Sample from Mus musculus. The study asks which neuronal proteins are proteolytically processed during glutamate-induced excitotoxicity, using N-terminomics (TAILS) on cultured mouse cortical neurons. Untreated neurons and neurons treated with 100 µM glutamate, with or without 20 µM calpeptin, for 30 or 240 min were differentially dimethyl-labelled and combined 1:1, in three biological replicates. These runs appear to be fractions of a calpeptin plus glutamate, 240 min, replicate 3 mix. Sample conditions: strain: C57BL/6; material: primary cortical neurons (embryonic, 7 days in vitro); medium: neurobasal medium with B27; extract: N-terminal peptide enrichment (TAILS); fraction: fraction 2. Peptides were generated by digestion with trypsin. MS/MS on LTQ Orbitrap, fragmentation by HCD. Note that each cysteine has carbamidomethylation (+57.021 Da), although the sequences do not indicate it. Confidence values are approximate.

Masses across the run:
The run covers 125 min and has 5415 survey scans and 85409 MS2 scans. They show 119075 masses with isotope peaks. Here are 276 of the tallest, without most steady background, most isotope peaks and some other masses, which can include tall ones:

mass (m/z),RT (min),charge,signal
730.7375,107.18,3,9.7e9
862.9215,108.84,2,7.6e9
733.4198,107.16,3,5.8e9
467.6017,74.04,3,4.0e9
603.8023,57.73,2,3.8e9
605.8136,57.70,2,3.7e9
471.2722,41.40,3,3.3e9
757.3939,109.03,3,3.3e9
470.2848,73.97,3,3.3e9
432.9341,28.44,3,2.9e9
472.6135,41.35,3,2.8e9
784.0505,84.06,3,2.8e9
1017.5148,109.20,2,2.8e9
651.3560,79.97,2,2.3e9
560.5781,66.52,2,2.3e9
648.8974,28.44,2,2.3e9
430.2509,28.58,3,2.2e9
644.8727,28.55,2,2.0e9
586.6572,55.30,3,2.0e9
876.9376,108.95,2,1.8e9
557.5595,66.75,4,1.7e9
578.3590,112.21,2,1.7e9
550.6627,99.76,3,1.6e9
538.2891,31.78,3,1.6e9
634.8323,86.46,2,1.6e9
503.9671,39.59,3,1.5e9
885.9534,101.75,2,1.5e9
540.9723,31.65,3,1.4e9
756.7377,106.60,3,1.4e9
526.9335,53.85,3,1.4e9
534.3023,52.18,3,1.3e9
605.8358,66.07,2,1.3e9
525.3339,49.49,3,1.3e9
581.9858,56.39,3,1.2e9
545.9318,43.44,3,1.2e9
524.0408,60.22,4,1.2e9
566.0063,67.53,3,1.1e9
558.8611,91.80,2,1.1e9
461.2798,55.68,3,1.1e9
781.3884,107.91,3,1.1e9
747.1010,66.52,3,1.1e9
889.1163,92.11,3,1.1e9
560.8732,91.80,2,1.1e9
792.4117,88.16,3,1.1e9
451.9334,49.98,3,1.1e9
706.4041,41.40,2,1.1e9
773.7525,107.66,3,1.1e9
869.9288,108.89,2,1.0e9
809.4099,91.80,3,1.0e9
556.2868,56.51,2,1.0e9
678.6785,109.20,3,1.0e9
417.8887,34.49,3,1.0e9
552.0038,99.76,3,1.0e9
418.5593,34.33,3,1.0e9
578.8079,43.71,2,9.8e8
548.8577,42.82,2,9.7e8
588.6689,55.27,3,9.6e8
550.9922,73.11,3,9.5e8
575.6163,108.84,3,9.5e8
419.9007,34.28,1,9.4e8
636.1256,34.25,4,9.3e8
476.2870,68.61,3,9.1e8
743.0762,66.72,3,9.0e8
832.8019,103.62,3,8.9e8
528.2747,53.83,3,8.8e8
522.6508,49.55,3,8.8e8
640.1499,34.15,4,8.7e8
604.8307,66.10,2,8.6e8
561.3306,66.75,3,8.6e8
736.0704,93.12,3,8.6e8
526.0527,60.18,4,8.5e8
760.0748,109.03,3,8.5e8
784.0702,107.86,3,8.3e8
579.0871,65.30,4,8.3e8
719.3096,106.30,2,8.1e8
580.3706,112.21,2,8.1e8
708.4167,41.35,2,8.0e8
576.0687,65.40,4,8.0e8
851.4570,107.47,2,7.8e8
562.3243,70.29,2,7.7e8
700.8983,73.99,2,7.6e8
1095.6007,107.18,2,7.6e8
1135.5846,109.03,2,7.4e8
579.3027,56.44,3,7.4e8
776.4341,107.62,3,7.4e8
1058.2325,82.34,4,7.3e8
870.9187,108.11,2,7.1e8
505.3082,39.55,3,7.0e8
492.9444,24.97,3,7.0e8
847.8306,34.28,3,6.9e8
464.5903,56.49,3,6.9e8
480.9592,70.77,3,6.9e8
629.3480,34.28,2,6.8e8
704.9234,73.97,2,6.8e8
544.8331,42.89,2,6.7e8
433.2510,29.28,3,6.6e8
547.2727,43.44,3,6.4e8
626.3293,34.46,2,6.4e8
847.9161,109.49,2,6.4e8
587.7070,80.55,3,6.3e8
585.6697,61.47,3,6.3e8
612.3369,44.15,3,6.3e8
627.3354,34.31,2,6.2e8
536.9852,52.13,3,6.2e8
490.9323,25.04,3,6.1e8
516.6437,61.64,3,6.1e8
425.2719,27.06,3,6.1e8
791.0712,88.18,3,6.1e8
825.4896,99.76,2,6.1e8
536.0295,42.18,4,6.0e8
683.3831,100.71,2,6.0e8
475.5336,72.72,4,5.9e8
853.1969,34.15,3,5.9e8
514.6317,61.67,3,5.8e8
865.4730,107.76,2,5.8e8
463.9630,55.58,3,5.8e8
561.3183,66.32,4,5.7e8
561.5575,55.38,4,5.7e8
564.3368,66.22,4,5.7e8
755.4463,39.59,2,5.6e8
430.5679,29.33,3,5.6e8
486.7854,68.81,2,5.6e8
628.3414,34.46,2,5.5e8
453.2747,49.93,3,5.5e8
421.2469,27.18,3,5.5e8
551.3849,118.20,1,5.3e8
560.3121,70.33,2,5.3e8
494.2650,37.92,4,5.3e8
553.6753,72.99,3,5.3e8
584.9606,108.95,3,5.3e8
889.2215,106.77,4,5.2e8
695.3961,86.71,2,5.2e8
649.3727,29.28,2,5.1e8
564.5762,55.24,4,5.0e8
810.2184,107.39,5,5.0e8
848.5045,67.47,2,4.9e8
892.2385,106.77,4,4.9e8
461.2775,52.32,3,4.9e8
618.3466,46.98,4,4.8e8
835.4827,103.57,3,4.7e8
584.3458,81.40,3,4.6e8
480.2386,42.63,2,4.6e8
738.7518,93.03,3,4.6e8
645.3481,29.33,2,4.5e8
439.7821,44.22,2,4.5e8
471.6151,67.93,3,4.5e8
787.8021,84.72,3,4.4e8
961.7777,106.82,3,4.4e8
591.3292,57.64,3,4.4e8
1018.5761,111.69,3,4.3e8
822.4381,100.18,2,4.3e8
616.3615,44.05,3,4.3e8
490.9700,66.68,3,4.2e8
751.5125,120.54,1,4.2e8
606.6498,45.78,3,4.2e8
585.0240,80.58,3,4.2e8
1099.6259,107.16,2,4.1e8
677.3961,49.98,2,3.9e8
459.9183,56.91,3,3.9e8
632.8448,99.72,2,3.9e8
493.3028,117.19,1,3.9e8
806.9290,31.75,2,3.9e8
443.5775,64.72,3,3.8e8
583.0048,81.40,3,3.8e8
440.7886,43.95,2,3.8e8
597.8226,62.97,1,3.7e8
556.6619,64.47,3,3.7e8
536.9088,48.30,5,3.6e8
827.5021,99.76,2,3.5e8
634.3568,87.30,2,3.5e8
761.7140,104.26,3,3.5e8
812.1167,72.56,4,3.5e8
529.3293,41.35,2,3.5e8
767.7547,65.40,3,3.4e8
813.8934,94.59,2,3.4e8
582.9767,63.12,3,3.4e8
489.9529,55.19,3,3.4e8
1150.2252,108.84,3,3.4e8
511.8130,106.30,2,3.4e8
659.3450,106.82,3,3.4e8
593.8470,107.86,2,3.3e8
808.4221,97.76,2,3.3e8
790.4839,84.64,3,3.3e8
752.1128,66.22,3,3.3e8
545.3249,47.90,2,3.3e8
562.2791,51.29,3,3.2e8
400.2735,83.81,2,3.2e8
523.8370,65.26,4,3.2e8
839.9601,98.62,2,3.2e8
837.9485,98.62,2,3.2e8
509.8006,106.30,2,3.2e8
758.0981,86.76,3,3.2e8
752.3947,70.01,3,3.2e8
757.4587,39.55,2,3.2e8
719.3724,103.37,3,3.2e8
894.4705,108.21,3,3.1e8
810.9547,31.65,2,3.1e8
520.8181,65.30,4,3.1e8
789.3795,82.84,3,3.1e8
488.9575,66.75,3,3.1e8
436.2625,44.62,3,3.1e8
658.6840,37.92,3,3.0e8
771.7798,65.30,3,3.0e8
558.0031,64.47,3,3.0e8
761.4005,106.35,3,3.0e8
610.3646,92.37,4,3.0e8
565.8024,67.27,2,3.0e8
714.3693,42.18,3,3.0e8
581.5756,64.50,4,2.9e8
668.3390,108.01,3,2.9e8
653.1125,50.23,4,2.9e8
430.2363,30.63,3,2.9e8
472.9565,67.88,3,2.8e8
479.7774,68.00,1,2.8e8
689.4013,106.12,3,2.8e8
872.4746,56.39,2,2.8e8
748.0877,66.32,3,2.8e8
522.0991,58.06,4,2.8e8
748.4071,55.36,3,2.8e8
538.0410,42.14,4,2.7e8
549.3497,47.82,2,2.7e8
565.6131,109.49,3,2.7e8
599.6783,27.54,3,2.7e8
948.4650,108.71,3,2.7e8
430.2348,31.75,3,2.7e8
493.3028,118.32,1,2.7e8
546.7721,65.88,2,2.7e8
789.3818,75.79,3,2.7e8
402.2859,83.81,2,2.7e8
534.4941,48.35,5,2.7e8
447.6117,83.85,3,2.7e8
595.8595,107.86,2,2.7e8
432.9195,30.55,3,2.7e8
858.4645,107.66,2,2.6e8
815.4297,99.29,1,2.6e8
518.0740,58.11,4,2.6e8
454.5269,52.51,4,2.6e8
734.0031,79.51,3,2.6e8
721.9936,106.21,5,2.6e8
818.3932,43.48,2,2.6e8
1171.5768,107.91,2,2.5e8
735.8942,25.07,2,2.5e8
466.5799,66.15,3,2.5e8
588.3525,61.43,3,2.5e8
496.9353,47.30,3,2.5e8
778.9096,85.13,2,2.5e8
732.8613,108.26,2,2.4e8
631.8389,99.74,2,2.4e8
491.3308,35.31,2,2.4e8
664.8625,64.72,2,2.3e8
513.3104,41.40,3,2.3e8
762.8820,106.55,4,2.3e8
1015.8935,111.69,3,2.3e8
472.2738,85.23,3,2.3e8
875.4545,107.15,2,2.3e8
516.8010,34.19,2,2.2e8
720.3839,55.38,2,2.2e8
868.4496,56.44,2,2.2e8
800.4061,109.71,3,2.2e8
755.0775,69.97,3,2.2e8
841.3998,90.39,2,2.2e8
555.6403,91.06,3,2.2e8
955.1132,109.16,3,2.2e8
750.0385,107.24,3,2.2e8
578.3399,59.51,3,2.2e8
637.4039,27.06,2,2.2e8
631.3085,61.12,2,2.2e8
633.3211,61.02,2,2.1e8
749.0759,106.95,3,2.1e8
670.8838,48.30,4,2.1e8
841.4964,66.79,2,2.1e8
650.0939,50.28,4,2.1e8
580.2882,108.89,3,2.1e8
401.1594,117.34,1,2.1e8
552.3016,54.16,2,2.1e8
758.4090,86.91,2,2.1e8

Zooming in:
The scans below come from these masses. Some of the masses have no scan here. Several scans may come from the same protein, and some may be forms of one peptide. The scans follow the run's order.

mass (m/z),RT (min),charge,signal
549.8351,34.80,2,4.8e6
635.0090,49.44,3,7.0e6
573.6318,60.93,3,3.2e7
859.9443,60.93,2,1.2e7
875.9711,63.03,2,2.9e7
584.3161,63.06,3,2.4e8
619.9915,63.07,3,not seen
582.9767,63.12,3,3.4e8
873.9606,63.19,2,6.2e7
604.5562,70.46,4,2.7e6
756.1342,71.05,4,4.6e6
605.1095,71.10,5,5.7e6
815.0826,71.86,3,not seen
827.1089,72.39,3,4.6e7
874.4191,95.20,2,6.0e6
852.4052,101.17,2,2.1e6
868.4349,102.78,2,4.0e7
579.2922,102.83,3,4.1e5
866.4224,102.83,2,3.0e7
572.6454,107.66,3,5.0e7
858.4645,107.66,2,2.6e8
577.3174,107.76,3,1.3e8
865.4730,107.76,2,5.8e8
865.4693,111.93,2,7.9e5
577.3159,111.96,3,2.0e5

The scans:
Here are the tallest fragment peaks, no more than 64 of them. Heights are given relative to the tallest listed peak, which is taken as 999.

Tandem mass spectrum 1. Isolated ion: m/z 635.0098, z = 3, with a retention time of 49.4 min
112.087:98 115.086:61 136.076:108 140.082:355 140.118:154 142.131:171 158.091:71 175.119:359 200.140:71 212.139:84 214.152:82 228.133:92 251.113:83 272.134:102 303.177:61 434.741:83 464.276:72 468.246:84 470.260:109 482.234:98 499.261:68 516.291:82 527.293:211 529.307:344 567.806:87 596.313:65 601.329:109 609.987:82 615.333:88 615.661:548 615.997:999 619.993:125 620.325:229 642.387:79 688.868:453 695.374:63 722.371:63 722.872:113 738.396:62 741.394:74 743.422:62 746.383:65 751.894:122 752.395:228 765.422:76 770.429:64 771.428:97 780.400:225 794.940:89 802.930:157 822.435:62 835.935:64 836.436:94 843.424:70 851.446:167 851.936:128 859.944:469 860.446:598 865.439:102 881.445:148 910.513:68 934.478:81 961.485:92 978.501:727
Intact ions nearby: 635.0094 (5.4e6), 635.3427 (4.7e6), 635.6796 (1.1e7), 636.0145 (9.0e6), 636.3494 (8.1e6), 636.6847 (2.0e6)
Proposed sequence: (+28.03)-RNLDIERPTYTNLNR - 0.90
Protein: Tubulin alpha-1A chain (Tuba1a, P68369) (or a close relative)
Assigned peaks:
ion	m/z
imm(R-NH3)	112.087
imm(Y)	136.076
y1-NH3	158.091
y1	175.119
y2-NH3	272.134
y4-NH3	499.261
y4	516.291
b4	527.293
y9++	567.806
y11++	688.868
y12++	746.383
b6-NH3	752.395
y6	780.400
y13++	802.930
y14++	859.944
y14++ isotope	860.446
y7	881.445
y8	978.501

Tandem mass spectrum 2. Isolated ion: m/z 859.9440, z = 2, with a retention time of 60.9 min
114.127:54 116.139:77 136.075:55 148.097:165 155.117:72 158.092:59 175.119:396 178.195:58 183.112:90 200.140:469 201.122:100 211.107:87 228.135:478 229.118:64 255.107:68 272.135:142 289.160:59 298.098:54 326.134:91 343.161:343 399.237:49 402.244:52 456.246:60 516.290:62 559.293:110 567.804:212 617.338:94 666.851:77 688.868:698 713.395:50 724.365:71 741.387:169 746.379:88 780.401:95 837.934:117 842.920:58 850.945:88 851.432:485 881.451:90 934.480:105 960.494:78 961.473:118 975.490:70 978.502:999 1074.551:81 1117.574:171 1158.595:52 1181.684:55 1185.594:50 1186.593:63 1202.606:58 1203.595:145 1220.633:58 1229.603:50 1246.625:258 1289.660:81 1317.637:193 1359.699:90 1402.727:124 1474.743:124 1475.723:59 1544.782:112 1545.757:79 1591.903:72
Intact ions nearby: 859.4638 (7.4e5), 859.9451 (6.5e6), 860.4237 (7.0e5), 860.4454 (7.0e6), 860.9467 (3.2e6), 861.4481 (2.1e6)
Against scan 1, the neutral mass is about 184.13 Da lighter. Shared peaks include that scan's y1, y4, y6, y7, y8, y9++, y11++ and y12++. Moved by the same mass: that scan's b4 to 343.161 (b3 here).
Proposed sequence: NLDIERPTYTNLNR - 0.99
Protein: Tubulin alpha-1A chain (Tuba1a, P68369) (or a close relative)
Assigned peaks:
ion	m/z
imm(Y)	136.075
y1-NH3	158.092
y1	175.119
a2	200.140
internal-LD-CO	201.122
b2-NH3	211.107
b2	228.135
internal-LD	229.118
y2-NH3	272.135
y2	289.160
b3-NH3	326.134
b3	343.161
internal-IER	399.237
y3	402.244
b4	456.246
y4	516.290
y9-NH3++	559.293
y9++	567.804
y5	617.338
y11++	688.868
a6	713.395
b6-NH3	724.365
b6	741.387
y12++	746.379
y6	780.401
prec-H2O++	850.945
prec-NH3++	851.432
y7	881.451
y8-H2O	960.494
y8-NH3	961.473
y8	978.502
y9-NH3	1117.574
b10-H2O	1185.594
b10-H2O isotope	1186.593
b10	1203.595
y10-NH3	1246.625
b11	1317.637
y11-NH3	1359.699
y12-NH3	1474.743
b13	1544.782

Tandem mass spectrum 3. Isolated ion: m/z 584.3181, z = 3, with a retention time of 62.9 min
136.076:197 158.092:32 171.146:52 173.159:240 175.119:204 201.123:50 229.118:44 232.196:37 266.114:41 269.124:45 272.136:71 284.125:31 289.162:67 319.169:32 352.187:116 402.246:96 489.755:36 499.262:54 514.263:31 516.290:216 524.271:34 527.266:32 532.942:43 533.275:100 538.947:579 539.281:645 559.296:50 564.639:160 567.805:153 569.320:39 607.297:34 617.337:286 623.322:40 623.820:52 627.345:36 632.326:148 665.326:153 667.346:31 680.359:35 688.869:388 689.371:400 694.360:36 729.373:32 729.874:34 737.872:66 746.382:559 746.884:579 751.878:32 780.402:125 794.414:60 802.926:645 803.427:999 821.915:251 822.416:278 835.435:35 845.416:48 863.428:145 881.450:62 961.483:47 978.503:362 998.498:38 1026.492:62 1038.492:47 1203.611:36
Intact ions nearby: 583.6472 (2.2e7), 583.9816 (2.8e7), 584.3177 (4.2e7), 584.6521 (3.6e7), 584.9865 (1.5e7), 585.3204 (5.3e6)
Relative to scan 2, this peptide measures about 32.06 Da heavier. The peaks in common include scan 2's y2, y3, y4, y6, y7, y8, y11++ and y12++.
Proposed sequence: (+32.06)-NLDIERPTYTNLNR - 0.90
Protein: Tubulin alpha-1A chain (Tuba1a, P68369) (or a close relative)
Assigned peaks:
ion	m/z
imm(Y)	136.076
y1-NH3	158.092
y1	175.119
internal-LD-CO	201.123
internal-LD	229.118
a2	232.196
y2-NH3	272.136
y2	289.162
y3	402.246
y8++	489.755
y4-NH3	499.262
internal-DIER	514.263
y4	516.290
b9-NH3++	559.296
b9++	567.805
y10-H2O++	623.322
y10-NH3++	623.820
y10++	632.326
y11-NH3++	680.359
y11++	688.869
y11++ isotope	689.371
y12-NH3++	737.872
y12++	746.382
y12++ isotope	746.884
y6	780.402
y13-NH3++	794.414
y13++	802.926
y13++ isotope	803.427
y7	881.450
y8-NH3	961.483
y8	978.503

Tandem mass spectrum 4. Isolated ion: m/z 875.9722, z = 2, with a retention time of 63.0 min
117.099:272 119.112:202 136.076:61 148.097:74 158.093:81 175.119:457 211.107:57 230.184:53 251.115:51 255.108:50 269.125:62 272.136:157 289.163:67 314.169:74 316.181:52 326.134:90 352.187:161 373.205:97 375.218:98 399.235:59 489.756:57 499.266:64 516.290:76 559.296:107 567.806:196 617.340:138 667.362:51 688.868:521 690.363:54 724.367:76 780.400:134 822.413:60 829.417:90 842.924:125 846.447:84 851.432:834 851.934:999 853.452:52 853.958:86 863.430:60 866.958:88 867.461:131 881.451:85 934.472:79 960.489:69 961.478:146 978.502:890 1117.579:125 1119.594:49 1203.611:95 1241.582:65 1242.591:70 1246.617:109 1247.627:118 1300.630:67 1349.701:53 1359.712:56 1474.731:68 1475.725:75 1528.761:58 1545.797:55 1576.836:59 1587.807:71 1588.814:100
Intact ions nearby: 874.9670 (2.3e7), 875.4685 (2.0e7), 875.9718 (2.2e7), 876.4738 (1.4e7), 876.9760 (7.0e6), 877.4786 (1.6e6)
The same neutral mass as scan 3, at another charge and at about the same time. Recurring here: scan 3's y1, y2, y4, y6, y7, y8, y8++ and y11++.
Proposed sequence: (+32.06)-NLDIERPTYTNLNR - 0.90
Protein: Tubulin alpha-1A chain (Tuba1a, P68369) (or a close relative)
Assigned peaks:
ion	m/z
a1	119.112
imm(Y)	136.076
y1-NH3	158.093
y1	175.119
y2-NH3	272.136
y2	289.163
b3	375.218
internal-IER	399.235
y8++	489.756
y4-NH3	499.266
y4	516.290
b9-NH3++	559.296
b9++	567.806
b5	617.340
y11++	688.868
y6	780.400
prec-NH3++	867.461
y7	881.451
y8-H2O	960.489
y8-NH3	961.478
y8	978.502
b9-NH3	1117.579
y10-NH3	1246.617
y10-NH3 isotope	1247.627
b11	1349.701
y11-NH3	1359.712
y12-NH3	1474.731
y12-NH3 isotope	1475.725
b13	1576.836
y13-NH3	1587.807
y13-NH3 isotope	1588.814

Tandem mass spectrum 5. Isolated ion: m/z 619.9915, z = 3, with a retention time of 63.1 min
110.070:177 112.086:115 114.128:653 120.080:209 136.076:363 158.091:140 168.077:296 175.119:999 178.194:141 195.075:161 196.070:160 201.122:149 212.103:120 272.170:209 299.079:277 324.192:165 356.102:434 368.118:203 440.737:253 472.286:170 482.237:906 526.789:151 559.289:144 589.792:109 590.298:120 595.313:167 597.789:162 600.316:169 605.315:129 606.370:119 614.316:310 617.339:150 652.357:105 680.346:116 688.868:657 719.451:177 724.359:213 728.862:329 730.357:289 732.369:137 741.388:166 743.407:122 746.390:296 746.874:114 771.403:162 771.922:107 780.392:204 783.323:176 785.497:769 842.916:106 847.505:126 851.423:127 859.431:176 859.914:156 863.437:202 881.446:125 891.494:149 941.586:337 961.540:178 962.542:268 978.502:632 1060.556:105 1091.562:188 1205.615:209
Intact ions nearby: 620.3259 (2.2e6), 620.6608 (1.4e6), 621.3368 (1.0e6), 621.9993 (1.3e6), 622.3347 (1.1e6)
Relative to scan 1, this peptide measures about 45.05 Da lighter. Shared peaks include scan 1's y1, y6, y7, y8, y11++ and y12++. Shifted by that mass: that scan's b4 to 482.237.
Proposed sequence: RN(-17.03)LDIERPTYTNLNR - 0.70 / something unlisted - 0.30
Protein: Tubulin alpha-1A chain (Tuba1a, P68369) (or a close relative), if the peptide is right
Assigned peaks:
ion	m/z
imm(R-NH3)	112.086
imm(Y)	136.076
y1-NH3	158.091
y1	175.119
b7++	440.737
b4	482.237
y9-NH3++	559.289
b5	595.313
y5-NH3	600.316
prec-NH3+++	614.316
y5	617.339
y11-NH3++	680.346
y11++	688.868
b6	724.359
b12++	728.862
y12++	746.390
y6	780.392
y14-NH3++	842.916
y14++	851.423
b7-NH3	863.437
y7	881.446
y8	978.502
b9-H2O	1060.556

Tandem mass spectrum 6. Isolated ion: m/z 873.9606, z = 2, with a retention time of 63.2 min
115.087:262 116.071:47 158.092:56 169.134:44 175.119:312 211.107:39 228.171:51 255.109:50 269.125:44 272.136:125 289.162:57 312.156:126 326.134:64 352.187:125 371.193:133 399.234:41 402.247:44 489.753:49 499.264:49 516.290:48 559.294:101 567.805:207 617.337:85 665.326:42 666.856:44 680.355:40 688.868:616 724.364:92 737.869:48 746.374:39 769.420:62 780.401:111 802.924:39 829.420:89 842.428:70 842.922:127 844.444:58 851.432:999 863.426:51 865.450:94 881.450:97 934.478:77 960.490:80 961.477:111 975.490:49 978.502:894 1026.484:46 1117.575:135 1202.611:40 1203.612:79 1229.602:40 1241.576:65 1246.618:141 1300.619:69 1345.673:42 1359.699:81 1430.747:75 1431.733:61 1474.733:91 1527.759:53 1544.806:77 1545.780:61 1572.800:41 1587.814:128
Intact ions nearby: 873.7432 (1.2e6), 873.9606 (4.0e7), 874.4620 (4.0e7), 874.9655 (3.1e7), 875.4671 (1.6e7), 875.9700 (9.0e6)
Compared with scan 2, this peptide measures about 28.03 Da heavier. The peaks in common include scan 2's y3, y4, y5, y6, y7, y8, y9++ and y11++. Moved by the same mass: scan 2's b3 to 371.193, b6 to 769.420, b11 to 1345.673, b13 to 1572.800.
Proposed sequence: (+28.03)-NLDIERPTYTNLNR - 0.90
Protein: Tubulin alpha-1A chain (Tuba1a, P68369) (or a close relative)
Assigned peaks:
ion	m/z
a1	115.087
y1-NH3	158.092
y1	175.119
a2	228.171
y2-NH3	272.136
y2	289.162
b3	371.193
internal-IER	399.234
y3	402.247
y8++	489.753
y4-NH3	499.264
y4	516.290
y9-NH3++	559.294
y9++	567.805
y5	617.337
y11-NH3++	680.355
y11++	688.868
y12-NH3++	737.869
b6	769.420
y6	780.401
y13++	802.924
prec-NH3++	865.450
y7	881.450
y8-H2O	960.490
y8-NH3	961.477
y8	978.502
y9-NH3	1117.575
y10-NH3	1246.618
b11	1345.673
y11-NH3	1359.699
y12-NH3	1474.733
a13	1544.806
b13	1572.800
y13-NH3	1587.814

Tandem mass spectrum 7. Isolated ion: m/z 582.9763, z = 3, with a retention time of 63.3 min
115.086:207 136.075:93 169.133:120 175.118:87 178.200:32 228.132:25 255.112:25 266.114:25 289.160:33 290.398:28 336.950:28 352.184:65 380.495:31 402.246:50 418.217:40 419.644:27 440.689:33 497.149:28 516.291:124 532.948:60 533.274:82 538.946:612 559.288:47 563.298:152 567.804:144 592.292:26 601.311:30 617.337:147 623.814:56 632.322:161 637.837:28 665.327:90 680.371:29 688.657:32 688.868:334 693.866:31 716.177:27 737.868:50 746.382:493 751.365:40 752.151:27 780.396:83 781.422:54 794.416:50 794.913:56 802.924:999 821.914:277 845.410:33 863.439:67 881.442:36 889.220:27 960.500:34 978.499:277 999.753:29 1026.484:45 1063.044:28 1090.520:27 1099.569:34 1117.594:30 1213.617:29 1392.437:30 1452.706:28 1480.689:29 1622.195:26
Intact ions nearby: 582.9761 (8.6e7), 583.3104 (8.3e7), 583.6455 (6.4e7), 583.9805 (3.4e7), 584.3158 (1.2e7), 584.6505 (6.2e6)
The same neutral mass as scan 6, at another charge and at about the same time. The peaks in common include scan 6's y4, y5, y6, y7, y8, y9++, y11++ and y13++.
Proposed sequence: (+28.03)-NLDIERPTYTNLNR - 0.90
Protein: Tubulin alpha-1A chain (Tuba1a, P68369) (or a close relative)
Assigned peaks:
ion	m/z
a1	115.086
imm(Y)	136.075
y1	175.118
internal-NL	228.132
y2	289.160
y3	402.246
y4	516.291
y9-NH3++	559.288
y9++	567.804
y5	617.337
y10-NH3++	623.814
y10++	632.322
y11++	688.868
y12-NH3++	737.868
y12++	746.382
y6	780.396
y13-NH3++	794.416
y13-NH3++ isotope	794.913
y13++	802.924
y7-H2O	863.439
y7	881.442
y8-H2O	960.500
y8	978.499
b10-H2O	1213.617

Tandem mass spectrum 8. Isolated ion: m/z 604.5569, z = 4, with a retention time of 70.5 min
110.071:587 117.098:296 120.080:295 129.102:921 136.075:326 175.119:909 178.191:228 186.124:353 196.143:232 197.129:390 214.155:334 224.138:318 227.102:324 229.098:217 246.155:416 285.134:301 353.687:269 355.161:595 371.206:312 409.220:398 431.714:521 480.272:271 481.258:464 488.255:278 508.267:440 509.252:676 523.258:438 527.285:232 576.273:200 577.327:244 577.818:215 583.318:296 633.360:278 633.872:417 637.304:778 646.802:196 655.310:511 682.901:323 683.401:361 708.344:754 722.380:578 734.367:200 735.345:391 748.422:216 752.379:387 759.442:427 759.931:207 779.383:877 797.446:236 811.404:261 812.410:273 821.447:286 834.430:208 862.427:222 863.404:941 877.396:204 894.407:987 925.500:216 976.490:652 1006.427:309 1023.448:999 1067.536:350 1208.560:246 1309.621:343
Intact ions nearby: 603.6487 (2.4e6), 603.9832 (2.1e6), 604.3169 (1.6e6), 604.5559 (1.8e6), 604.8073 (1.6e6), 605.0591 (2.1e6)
Proposed sequence: QLFHPEQLITGKEDAANNYAR - 0.99
Protein: Tubulin alpha-1A chain (Tuba1a, P68369) (or a close relative)
Assigned peaks:
ion	m/z
imm(H)	110.071
imm(F)	120.080
imm(Y)	136.075
y1	175.119
internal-GK	186.124
a2	214.155
b2-H2O	224.138
internal-PE	227.102
y2	246.155
internal-FH	285.134
internal-PEQ	355.161
b3-H2O	371.206
y3	409.220
b7-H2O++	431.714
b8-H2O++	488.255
b4-H2O	508.267
b4-NH3	509.252
y4	523.258
y10++	576.273
y5	637.304
y12-NH3++	646.802
y12++	655.310
y6	708.344
b6-H2O	734.367
b6-NH3	735.345
b6	752.379
y7	779.383
b7-H2O	862.427
b7-NH3	863.404
y8-NH3	877.396
y8	894.407
b8-NH3	976.490
y9-NH3	1006.427
y9	1023.448
y11	1208.560
y12	1309.621

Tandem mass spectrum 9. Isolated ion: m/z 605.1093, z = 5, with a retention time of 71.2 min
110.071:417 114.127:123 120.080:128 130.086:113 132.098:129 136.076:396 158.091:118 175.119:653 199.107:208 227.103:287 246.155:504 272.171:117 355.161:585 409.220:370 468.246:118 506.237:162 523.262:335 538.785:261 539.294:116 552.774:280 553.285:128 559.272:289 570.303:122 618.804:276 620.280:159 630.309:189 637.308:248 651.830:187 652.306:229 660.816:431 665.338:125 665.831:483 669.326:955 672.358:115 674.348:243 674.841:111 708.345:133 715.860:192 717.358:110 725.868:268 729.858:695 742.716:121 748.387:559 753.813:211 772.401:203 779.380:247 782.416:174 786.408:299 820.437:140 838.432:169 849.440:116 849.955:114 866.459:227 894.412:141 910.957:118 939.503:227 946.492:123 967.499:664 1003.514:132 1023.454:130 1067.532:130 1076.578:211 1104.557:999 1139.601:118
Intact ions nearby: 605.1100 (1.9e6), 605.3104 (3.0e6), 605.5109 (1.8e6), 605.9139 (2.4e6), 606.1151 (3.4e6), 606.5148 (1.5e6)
Against scan 8, the neutral mass is about 606.31 Da heavier. The peaks in common include scan 8's y2, y3, y4, y5, y6, y7, y8 and y9.
Proposed sequence: TGTYRQLFHPEQLITGK(+28.03)EDAANNYAR - 0.85 / something unlisted - 0.15
Protein: Tubulin alpha-1A chain (Tuba1a, P68369) (or a close relative)
Assigned peaks:
ion	m/z
imm(H)	110.071
imm(F)	120.080
imm(Y)	136.076
y1-NH3	158.091
y1	175.119
internal-PE-CO	199.107
internal-PE	227.103
y2	246.155
internal-PEQ	355.161
y3	409.220
internal-PEQL	468.246
y4-NH3	506.237
y4	523.262
b9++	552.774
y23^5	553.285
y11++	618.804
y5-NH3	620.280
y5	637.308
y12-NH3++	660.816
b11++	665.831
y12++	669.326
y6	708.345
y13-NH3++	717.358
y13++	725.868
b12++	729.858
b19+++	748.387
y20+++	772.401
y7	779.380
y14++	782.416
b13++	786.408
b7	820.437
y8	894.412
y16++	910.957
a8	939.503
b8	967.499
y9	1023.454
b9	1104.557

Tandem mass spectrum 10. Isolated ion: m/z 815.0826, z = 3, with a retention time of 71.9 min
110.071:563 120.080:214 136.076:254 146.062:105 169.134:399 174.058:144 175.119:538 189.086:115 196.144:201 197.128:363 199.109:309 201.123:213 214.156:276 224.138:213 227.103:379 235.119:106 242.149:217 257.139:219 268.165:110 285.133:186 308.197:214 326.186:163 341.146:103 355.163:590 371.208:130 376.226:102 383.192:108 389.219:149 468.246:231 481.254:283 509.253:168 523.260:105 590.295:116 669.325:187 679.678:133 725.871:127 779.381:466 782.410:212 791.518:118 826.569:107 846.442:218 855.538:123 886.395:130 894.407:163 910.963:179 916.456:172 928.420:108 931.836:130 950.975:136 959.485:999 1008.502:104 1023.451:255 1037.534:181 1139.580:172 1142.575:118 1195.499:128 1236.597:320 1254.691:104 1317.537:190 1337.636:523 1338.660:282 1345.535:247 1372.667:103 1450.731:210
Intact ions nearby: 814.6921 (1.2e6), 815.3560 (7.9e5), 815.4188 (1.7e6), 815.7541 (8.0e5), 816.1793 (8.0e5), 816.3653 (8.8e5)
Against scan 8, this peptide measures about 28.03 Da heavier. Shared peaks include that scan's y1, y4, y7, y8 and y9. Moved by the same mass, divided by the ion's charge: that scan's y10++ to 590.295, y11 to 1236.597, y12 to 1337.636, y12++ to 669.325.
Proposed sequence: QLFHPEQLITGK(+28.03)EDAANNYAR - 0.90
Protein: Tubulin alpha-1A chain (Tuba1a, P68369) (or a close relative)
Assigned peaks:
ion	m/z
imm(H)	110.071
imm(F)	120.080
imm(Y)	136.076
y1	175.119
internal-PE-CO	199.109
a2	214.156
b2-H2O	224.138
internal-PE	227.103
internal-HP	235.119
b2	242.149
internal-FH-CO	257.139
internal-FH	285.133
internal-PEQ	355.163
b3-H2O	371.208
b3	389.219
internal-PEQL	468.246
b4-NH3	509.253
y4	523.260
y10++	590.295
y12++	669.325
y13++	725.871
y7	779.381
y14++	782.410
y15++	846.442
y8	894.407
y16++	910.963
y17-NH3++	950.975
y17++	959.485
y9	1023.451
y11	1236.597
y12	1337.636
y13	1450.731

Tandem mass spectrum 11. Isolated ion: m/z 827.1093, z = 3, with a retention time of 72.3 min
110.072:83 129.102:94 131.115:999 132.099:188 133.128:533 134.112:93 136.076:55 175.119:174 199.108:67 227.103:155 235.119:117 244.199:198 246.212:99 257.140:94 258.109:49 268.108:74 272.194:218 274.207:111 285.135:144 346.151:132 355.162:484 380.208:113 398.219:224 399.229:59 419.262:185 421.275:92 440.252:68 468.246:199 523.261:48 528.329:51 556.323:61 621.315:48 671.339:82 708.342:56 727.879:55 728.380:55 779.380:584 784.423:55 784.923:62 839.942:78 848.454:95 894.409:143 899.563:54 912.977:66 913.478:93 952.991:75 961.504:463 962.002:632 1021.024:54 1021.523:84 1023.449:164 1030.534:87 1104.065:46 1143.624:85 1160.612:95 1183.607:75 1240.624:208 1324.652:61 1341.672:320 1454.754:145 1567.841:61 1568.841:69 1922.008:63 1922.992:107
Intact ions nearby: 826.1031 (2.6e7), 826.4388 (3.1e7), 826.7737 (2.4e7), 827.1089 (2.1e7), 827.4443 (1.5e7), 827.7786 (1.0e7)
Against scan 8, this peptide measures about 64.11 Da heavier. Shared peaks include that scan's y1, y4, y6, y7, y8 and y9.
Proposed sequence: (+32.06)-QLFHPEQLITGK(+32.06)EDAANNYAR - 0.90
Protein: Tubulin alpha-1A chain (Tuba1a, P68369) (or a close relative)
Assigned peaks:
ion	m/z
imm(H)	110.072
a1	133.128
imm(Y)	136.076
y1	175.119
internal-PE-CO	199.108
internal-PE	227.103
internal-HP	235.119
a2	246.212
internal-FH-CO	257.140
internal-EQ	258.109
b2	274.207
internal-FH	285.135
internal-PEQ	355.162
internal-LFH	398.219
b3	421.275
internal-PEQL	468.246
y4	523.261
y12++	671.339
y6	708.342
y13++	727.879
y13++ isotope	728.380
y7	779.380
b6	784.423
y15-NH3++	839.942
y15++	848.454
y8	894.409
y16++	912.977
y16++ isotope	913.478
y17-NH3++	952.991
y17++	961.504
y17++ isotope	962.002
y18-H2O++	1021.024
y18-NH3++	1021.523
y9	1023.449
y10	1183.607
y11	1240.624
y12-NH3	1324.652
y12	1341.672
y13	1454.754
y14	1567.841
y14 isotope	1568.841
y17	1922.008

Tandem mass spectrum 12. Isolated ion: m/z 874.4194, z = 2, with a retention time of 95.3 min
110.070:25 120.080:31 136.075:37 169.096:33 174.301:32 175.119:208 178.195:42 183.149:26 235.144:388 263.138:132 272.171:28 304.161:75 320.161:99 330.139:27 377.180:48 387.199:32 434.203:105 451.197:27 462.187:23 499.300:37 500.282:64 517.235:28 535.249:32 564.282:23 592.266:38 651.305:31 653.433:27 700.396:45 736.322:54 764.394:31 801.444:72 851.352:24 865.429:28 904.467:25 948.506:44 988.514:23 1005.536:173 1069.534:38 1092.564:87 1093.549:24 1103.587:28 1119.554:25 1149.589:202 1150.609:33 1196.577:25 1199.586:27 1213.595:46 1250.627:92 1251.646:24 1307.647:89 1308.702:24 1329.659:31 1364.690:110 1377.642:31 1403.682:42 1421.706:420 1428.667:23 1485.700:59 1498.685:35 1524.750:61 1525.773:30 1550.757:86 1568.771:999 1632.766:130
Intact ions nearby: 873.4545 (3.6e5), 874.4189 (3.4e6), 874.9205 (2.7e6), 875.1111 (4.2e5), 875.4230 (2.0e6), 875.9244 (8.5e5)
Proposed sequence: (+28.03)-SFGGGTGSGFTSLLM(+15.99)ER - 0.90
Protein: Tubulin alpha-1A chain (Tuba1a, P68369) (or a close relative)
Assigned peaks:
ion	m/z
imm(F)	120.080
y1	175.119
a2	235.144
b2	263.138
y2	304.161
b3	320.161
b4	377.180
y3-CH4SO	387.199
b5	434.203
y3	451.197
y4-CH4SO	500.282
b6-H2O	517.235
b6	535.249
y4	564.282
b7	592.266
y6-CH4SO	700.396
b9	736.322
y6	764.394
y7-CH4SO	801.444
y9-CH4SO	1005.536
y9	1069.534
y10-CH4SO	1092.564
y11-CH4SO	1149.589
y11	1213.595
y15-CH4SO	1421.706
y14	1428.667
y15	1485.700
y16-CH4SO	1568.771
y16	1632.766

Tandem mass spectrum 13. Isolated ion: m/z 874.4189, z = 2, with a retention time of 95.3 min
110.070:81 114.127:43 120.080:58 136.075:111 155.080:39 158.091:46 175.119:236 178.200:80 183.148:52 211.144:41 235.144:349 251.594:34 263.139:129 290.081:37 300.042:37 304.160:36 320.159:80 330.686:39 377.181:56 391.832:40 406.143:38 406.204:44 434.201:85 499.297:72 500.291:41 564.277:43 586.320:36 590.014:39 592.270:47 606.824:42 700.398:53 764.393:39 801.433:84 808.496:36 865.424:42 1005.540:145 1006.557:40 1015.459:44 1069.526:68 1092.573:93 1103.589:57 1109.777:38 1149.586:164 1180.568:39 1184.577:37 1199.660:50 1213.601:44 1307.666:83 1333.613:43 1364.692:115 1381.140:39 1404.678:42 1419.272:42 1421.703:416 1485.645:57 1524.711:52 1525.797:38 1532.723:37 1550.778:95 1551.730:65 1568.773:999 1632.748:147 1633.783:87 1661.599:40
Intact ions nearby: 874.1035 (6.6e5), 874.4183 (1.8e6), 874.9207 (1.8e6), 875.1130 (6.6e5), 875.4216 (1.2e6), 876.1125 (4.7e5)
Same precursor as scan 12 and at about the same time. The peaks in common include that scan's b7, y1, y2, y4, y6, y9, y11 and y16.
Proposed sequence: (+28.03)-SFGGGTGSGFTSLLM(+15.99)ER - 0.90
Protein: Tubulin alpha-1A chain (Tuba1a, P68369) (or a close relative)
Assigned peaks:
ion	m/z
imm(F)	120.080
y1-NH3	158.091
y1	175.119
a2	235.144
b2	263.139
y2	304.160
b3	320.159
b4	377.181
a5	406.204
b5	434.201
y4	564.277
b7	592.270
y6-CH4SO	700.398
y6	764.393
prec-H2O++	865.424
y9	1069.526
y11-CH4SO	1149.586
y11	1213.601
y15-CH4SO	1421.703
y16-CH4SO	1568.773
y16	1632.748

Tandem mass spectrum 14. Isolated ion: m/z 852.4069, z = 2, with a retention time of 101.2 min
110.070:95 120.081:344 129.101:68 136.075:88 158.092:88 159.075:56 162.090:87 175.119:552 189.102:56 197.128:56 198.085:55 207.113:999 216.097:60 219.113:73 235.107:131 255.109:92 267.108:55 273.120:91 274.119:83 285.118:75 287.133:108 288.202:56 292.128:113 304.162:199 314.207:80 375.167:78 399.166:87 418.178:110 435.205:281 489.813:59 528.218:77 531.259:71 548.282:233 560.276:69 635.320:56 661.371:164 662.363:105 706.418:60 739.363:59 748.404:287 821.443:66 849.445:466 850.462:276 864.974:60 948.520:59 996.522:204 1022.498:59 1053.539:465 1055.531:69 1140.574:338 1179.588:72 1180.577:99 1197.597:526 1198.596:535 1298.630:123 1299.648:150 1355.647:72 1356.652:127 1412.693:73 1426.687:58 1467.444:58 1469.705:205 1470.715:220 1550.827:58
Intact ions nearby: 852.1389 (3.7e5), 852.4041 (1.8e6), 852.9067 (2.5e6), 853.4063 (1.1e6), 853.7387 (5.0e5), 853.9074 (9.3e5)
Proposed sequence: SFGGGTGSGFTSLLMER - 0.99
Protein: Tubulin alpha-1A chain (Tuba1a, P68369) (or a close relative)
Assigned peaks:
ion	m/z
imm(F)	120.081
y1-NH3	158.092
internal-GT	159.075
y1	175.119
a2	207.113
internal-GGT	216.097
b2	235.107
internal-GGGT	273.120
b3-H2O	274.119
y2-NH3	287.133
b3	292.128
y2	304.162
internal-SLL	314.207
y3-NH3	418.178
y3	435.205
y4-NH3	531.259
y4	548.282
y5	661.371
y6	748.404
y7	849.445
y8	996.522
y9	1053.539
y10	1140.574
y11-H2O	1179.588
y11-NH3	1180.577
y11	1197.597
y11 isotope	1198.596
y12	1298.630
y13	1355.647
y14	1412.693
y15	1469.705
y15 isotope	1470.715

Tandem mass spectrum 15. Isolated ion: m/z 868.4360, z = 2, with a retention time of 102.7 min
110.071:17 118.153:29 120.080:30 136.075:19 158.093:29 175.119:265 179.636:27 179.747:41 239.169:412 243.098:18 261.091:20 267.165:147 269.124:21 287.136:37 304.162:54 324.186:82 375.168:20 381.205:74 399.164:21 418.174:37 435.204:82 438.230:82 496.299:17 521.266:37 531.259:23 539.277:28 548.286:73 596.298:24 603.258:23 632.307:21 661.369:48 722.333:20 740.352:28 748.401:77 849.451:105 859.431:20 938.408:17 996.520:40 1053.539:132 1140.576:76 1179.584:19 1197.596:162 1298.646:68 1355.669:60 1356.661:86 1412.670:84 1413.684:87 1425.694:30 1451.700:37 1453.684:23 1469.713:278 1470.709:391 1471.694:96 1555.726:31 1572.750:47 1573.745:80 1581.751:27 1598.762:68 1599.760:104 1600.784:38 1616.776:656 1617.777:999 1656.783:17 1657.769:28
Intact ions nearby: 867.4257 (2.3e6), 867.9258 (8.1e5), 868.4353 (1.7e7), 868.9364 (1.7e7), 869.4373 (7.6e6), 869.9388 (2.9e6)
Compared with scan 14, this peptide measures about 32.06 Da heavier. The peaks in common include that scan's y8, y9, y10, y11, y12, y13, y14 and y15. Moved by the same mass: that scan's b2 to 267.165, b3 to 324.186.
Proposed sequence: (+32.06)-SFGGGTGSGFTSLLMER - 0.90
Protein: Tubulin alpha-1A chain (Tuba1a, P68369) (or a close relative)
Assigned peaks:
ion	m/z
imm(F)	120.080
y1-NH3	158.093
y1	175.119
a2	239.169
internal-ME	261.091
b2	267.165
y2-NH3	287.136
y2	304.162
b3	324.186
b4	381.205
y3-NH3	418.174
y3	435.204
b5	438.230
b6-H2O	521.266
y4-NH3	531.259
b6	539.277
y4	548.286
b7	596.298
y5	661.369
b9-H2O	722.333
b9	740.352
y6	748.401
y7	849.451
prec-H2O++	859.431
y8	996.520
y9	1053.539
y10	1140.576
y11-H2O	1179.584
y11	1197.596
y12	1298.646
y13	1355.669
y13 isotope	1356.661
y14	1412.670
y14 isotope	1413.684
y15-H2O	1451.700
y15	1469.713
y15 isotope	1470.709
y16-H2O	1598.762
y16-NH3	1599.760
y16	1616.776
y16 isotope	1617.777

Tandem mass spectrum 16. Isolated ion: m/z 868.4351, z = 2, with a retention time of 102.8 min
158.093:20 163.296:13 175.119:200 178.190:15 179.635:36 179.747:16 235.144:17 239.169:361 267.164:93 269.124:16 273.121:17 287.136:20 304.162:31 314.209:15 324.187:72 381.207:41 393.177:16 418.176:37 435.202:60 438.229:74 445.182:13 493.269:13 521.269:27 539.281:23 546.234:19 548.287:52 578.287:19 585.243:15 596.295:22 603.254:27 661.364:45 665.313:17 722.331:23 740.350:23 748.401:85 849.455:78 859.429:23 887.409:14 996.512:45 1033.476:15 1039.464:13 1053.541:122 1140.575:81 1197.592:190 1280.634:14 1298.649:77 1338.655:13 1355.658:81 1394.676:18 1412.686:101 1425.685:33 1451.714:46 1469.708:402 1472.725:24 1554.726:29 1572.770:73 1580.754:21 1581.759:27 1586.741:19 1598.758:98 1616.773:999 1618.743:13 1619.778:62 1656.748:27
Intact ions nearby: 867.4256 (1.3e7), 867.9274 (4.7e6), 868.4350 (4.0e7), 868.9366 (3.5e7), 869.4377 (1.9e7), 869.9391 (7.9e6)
Same precursor as scan 15 and at about the same time. Shared peaks include scan 15's y9, y10, y11, y12, y13, y14, y15 and y16.
Proposed sequence: (+32.06)-SFGGGTGSGFTSLLMER - 0.90
Protein: Tubulin alpha-1A chain (Tuba1a, P68369) (or a close relative)
Assigned peaks:
ion	m/z
y1-NH3	158.093
y1	175.119
a2	239.169
b2	267.164
internal-GGGT	273.121
y2-NH3	287.136
y2	304.162
internal-SLL	314.209
b3	324.187
b4	381.207
internal-SGFT	393.177
y3-NH3	418.176
y3	435.202
b5	438.229
b6-H2O	521.269
b6	539.281
y4	548.287
b7-H2O	578.287
b7	596.295
y5	661.364
b8-H2O	665.313
b9	740.350
y6	748.401
y7	849.455
prec-H2O++	859.429
b10	887.409
y8	996.512
y9	1053.541
y10	1140.575
y11	1197.592
y12-H2O	1280.634
y12	1298.649
y13	1355.658
y14-H2O	1394.676
y14	1412.686
y15	1469.708
y16-H2O	1598.758
y16	1616.773

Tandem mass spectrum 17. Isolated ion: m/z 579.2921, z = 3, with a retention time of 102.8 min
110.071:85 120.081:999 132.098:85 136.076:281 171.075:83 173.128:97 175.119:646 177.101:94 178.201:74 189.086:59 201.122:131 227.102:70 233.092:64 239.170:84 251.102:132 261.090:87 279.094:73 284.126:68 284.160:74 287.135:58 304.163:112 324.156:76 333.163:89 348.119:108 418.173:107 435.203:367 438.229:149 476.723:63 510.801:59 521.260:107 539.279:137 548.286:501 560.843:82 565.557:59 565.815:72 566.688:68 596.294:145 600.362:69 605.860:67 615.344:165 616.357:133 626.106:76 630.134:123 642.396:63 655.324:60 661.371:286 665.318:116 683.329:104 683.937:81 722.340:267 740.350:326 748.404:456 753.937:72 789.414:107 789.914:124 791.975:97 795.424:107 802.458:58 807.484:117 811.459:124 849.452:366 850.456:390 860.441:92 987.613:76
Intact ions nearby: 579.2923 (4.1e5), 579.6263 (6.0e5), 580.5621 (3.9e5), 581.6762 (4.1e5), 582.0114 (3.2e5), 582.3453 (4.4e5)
Same neutral mass as scan 16, at another charge and at about the same time. Recurring here: scan 16's b9, y1, y2, y3, y4, y5, y6 and y7.
Proposed sequence: (+32.06)-SFGGGTGSGFTSLLMER - 0.90
Protein: Tubulin alpha-1A chain (Tuba1a, P68369) (or a close relative)
Assigned peaks:
ion	m/z
imm(F)	120.081
internal-TS-H2O	171.075
internal-SL-CO	173.128
y1	175.119
internal-TS	189.086
internal-SL	201.122
a2	239.170
internal-ME	261.090
y2-NH3	287.135
y2	304.163
y3-NH3	418.173
y3	435.203
b5	438.229
b6	539.279
y4	548.286
b7	596.294
y5	661.371
b8-H2O	665.318
b8	683.329
b9-H2O	722.340
b9	740.350
y6	748.404
y7	849.452
y7 isotope	850.456

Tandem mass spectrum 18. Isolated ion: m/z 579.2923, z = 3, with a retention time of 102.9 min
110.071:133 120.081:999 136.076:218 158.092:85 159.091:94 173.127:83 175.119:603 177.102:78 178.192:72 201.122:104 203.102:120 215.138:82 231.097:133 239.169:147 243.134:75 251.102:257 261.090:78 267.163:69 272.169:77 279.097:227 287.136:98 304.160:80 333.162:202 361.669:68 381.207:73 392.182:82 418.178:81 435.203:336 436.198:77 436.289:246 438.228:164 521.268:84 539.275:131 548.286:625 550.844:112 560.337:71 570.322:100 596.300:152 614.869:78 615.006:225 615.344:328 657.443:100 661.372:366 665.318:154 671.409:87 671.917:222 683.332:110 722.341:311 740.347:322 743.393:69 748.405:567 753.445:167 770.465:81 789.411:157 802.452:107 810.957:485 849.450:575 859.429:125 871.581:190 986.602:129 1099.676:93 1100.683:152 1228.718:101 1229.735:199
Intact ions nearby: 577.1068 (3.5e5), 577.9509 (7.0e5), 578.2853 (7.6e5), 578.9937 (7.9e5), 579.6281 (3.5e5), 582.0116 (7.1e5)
Same neutral mass as scan 16, in a different charge state and at about the same time. Recurring here: scan 16's b9, y1, y2, y3, y4, y5, y6 and y7.
Proposed sequence: (+32.06)-SFGGGTGSGFTSLLMER - 0.90
Protein: Tubulin alpha-1A chain (Tuba1a, P68369) (or a close relative)
Assigned peaks:
ion	m/z
imm(F)	120.081
y1-NH3	158.092
internal-SL-CO	173.127
y1	175.119
internal-SL	201.122
a2	239.169
internal-ME	261.090
b2	267.163
y2-NH3	287.136
y2	304.160
b4	381.207
y3-NH3	418.178
y3	435.203
b5	438.228
b6-H2O	521.268
b6	539.275
y4	548.286
b7	596.300
y5	661.372
b8-H2O	665.318
b8	683.332
b9-H2O	722.341
b9	740.347
y6	748.405
y7	849.450

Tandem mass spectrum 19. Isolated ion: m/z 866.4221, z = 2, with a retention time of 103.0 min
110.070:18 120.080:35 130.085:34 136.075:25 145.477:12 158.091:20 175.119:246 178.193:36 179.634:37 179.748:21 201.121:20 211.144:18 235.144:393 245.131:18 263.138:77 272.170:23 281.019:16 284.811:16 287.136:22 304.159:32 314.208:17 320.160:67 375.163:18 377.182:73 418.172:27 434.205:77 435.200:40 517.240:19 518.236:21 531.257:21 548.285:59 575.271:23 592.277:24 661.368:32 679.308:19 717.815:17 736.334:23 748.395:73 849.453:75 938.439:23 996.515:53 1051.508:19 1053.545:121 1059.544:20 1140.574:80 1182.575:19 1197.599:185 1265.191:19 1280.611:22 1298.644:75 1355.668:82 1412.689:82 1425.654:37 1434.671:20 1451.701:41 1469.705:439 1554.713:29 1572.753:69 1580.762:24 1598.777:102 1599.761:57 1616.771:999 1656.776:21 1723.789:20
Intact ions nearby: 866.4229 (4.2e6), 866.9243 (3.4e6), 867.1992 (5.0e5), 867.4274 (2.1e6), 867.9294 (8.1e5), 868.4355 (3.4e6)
Compared with scan 13, the neutral mass is about 15.99 Da lighter. Shared peaks include that scan's b2, b3, b4, b5, b7, y1 and y2. Moved by the same mass: that scan's y4 to 548.285, y6 to 748.395, y9 to 1053.545, y11 to 1197.599, y16 to 1616.771.
Proposed sequence: (+28.03)-SFGGGTGSGFTSLLMER - 0.90
Protein: Tubulin alpha-1A chain (Tuba1a, P68369) (or a close relative)
Assigned peaks:
ion	m/z
imm(F)	120.080
y1-NH3	158.091
y1	175.119
internal-SL	201.121
a2	235.144
b2-H2O	245.131
b2	263.138
y2-NH3	287.136
y2	304.159
internal-SLL	314.208
b3	320.160
b4	377.182
y3-NH3	418.172
b5	434.205
y3	435.200
b6-H2O	517.240
y4-NH3	531.257
y4	548.285
b7	592.277
y5	661.368
b8	679.308
b9	736.334
y6	748.395
y7	849.453
y8	996.515
y9	1053.545
y10	1140.574
y11	1197.599
y12-H2O	1280.611
y12	1298.644
y13	1355.668
y14	1412.689
y15-H2O	1451.701
y15	1469.705
y16-H2O	1598.777
y16-NH3	1599.761
y16	1616.771

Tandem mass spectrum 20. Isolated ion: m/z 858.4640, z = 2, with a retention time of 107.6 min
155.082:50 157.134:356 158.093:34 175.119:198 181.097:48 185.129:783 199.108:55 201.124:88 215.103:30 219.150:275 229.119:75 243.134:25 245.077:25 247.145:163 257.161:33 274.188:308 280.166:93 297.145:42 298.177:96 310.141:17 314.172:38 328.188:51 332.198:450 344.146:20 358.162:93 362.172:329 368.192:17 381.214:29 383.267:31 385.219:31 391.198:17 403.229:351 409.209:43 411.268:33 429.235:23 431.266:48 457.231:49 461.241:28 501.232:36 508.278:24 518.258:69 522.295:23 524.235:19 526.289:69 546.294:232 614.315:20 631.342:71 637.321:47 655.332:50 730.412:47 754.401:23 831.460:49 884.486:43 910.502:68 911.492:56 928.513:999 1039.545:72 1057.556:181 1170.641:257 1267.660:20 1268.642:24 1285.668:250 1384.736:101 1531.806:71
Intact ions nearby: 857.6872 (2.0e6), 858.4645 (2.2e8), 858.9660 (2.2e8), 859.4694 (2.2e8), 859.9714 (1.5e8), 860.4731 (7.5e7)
Proposed sequence: none found

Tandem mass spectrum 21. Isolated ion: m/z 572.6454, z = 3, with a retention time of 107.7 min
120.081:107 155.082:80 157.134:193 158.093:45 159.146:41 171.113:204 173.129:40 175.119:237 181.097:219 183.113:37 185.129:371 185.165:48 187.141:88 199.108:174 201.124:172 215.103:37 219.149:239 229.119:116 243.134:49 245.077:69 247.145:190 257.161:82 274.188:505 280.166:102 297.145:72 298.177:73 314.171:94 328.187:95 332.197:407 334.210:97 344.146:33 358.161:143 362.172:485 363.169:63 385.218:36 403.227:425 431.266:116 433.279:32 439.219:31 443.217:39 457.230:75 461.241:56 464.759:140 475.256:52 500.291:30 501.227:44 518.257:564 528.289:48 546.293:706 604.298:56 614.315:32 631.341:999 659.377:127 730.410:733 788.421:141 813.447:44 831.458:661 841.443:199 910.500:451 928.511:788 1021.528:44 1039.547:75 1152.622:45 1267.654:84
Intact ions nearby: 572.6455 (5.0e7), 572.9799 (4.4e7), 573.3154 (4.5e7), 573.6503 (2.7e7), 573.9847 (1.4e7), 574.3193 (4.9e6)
Proposed sequence: unknown

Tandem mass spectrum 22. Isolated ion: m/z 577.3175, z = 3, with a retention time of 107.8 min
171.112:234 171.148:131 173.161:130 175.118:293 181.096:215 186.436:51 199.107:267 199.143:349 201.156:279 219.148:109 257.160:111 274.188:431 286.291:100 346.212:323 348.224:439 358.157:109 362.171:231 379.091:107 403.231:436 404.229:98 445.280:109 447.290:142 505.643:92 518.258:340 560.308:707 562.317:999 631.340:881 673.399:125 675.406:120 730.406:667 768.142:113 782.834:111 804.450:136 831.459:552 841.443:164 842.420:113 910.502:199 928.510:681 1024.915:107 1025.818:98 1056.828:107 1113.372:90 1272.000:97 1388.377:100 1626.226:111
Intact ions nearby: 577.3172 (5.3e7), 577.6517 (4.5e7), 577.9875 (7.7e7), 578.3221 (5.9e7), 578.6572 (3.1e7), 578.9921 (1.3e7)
Proposed sequence: (+28.03)-AVFVDLEPTVIDEVR - 0.90
Protein: Tubulin alpha-1A chain (Tuba1a, P68369) (or a close relative)
Assigned peaks:
ion	m/z
internal-PT-CO	171.112
a2	171.148
y1	175.118
internal-PT-H2O	181.096
internal-PT	199.107
b2	199.143
y2-NH3	257.160
y2	274.188
b3	346.212
internal-FVD	362.171
y3	403.231
b4	445.280
y4	518.258
b5	560.308
y5	631.340
b6	673.399
y6	730.406
y7	831.459
y8-H2O	910.502
y8	928.510

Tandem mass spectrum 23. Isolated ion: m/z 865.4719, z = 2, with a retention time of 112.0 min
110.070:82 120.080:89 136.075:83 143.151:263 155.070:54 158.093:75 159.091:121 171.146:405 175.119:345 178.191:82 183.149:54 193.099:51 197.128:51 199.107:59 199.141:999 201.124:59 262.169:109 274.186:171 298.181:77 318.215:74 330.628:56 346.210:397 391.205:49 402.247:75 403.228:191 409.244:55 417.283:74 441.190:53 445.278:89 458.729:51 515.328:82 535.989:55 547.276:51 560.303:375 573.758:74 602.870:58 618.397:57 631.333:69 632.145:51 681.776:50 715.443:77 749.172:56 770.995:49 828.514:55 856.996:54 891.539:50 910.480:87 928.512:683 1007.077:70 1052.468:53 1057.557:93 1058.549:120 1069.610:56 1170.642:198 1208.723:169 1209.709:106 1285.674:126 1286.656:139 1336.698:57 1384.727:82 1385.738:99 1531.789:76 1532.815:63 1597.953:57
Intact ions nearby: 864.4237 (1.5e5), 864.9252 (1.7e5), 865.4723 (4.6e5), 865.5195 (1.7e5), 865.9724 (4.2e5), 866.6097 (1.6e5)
Same neutral mass as scan 22, at another charge, but 4 min later. Shared peaks include that scan's b3, b4, b5, y1, y2, y3, y5 and y8.
Proposed sequence: (+28.03)-AVFVDLEPTVIDEVR - 0.90
Protein: Tubulin alpha-1A chain (Tuba1a, P68369) (or a close relative)
Assigned peaks:
ion	m/z
imm(F)	120.080
y1-NH3	158.093
a2	171.146
y1	175.119
internal-PT	199.107
b2	199.141
internal-TV	201.124
y2	274.186
a3	318.215
b3	346.210
y3	403.228
a4	417.283
b4	445.278
b5	560.303
y5	631.333
y8	928.512
y9	1057.557
y10	1170.642
y11	1285.674
y12	1384.727
y12 isotope	1385.738
y13	1531.789

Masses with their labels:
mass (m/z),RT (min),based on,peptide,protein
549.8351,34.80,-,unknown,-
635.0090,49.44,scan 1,(+28.03)-RNLDIERPTYTNLNR,Tuba1a (or a close relative)
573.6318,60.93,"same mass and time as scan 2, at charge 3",NLDIERPTYTNLNR,Tuba1a (or a close relative)
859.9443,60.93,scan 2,NLDIERPTYTNLNR,Tuba1a (or a close relative)
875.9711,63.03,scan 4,(+32.06)-NLDIERPTYTNLNR,Tuba1a (or a close relative)
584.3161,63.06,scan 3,(+32.06)-NLDIERPTYTNLNR,Tuba1a (or a close relative)
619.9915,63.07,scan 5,RN(-17.03)LDIERPTYTNLNR (uncertain),"Tuba1a (or a close relative), if the peptide is right"
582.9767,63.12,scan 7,(+28.03)-NLDIERPTYTNLNR,Tuba1a (or a close relative)
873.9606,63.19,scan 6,(+28.03)-NLDIERPTYTNLNR,Tuba1a (or a close relative)
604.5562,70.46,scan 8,QLFHPEQLITGKEDAANNYAR,Tuba1a (or a close relative)
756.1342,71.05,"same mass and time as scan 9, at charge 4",TGTYRQLFHPEQLITGK(+28.03)EDAANNYAR,Tuba1a (or a close relative)
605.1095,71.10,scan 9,TGTYRQLFHPEQLITGK(+28.03)EDAANNYAR,Tuba1a (or a close relative)
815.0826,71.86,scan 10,QLFHPEQLITGK(+28.03)EDAANNYAR,Tuba1a (or a close relative)
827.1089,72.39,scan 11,(+32.06)-QLFHPEQLITGK(+32.06)EDAANNYAR,Tuba1a (or a close relative)
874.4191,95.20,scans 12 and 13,(+28.03)-SFGGGTGSGFTSLLM(+15.99)ER,Tuba1a (or a close relative)
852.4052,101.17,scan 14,SFGGGTGSGFTSLLMER,Tuba1a (or a close relative)
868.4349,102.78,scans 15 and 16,(+32.06)-SFGGGTGSGFTSLLMER,Tuba1a (or a close relative)
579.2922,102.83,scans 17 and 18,(+32.06)-SFGGGTGSGFTSLLMER,Tuba1a (or a close relative)
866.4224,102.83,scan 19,(+28.03)-SFGGGTGSGFTSLLMER,Tuba1a (or a close relative)
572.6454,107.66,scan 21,unknown,-
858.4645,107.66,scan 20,unknown,-
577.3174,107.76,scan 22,(+28.03)-AVFVDLEPTVIDEVR,Tuba1a (or a close relative)
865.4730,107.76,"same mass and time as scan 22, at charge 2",(+28.03)-AVFVDLEPTVIDEVR,Tuba1a (or a close relative)
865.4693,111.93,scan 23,(+28.03)-AVFVDLEPTVIDEVR,Tuba1a (or a close relative)
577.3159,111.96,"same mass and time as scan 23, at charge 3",(+28.03)-AVFVDLEPTVIDEVR,Tuba1a (or a close relative)

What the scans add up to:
- Scans 1, 2, 3, 4, 6, 7, 8, 9, 10, 11, 12, 13, 14, 15, 16, 17, 18, 19, 22 and 23: 6 peptides of Tubulin alpha-1A chain (Tuba1a, P68369). These scans cover residues 65-105, 140-156 and 215-229 of its 451 residues. Each could also come from a close relative. Scan 5 may belong here too.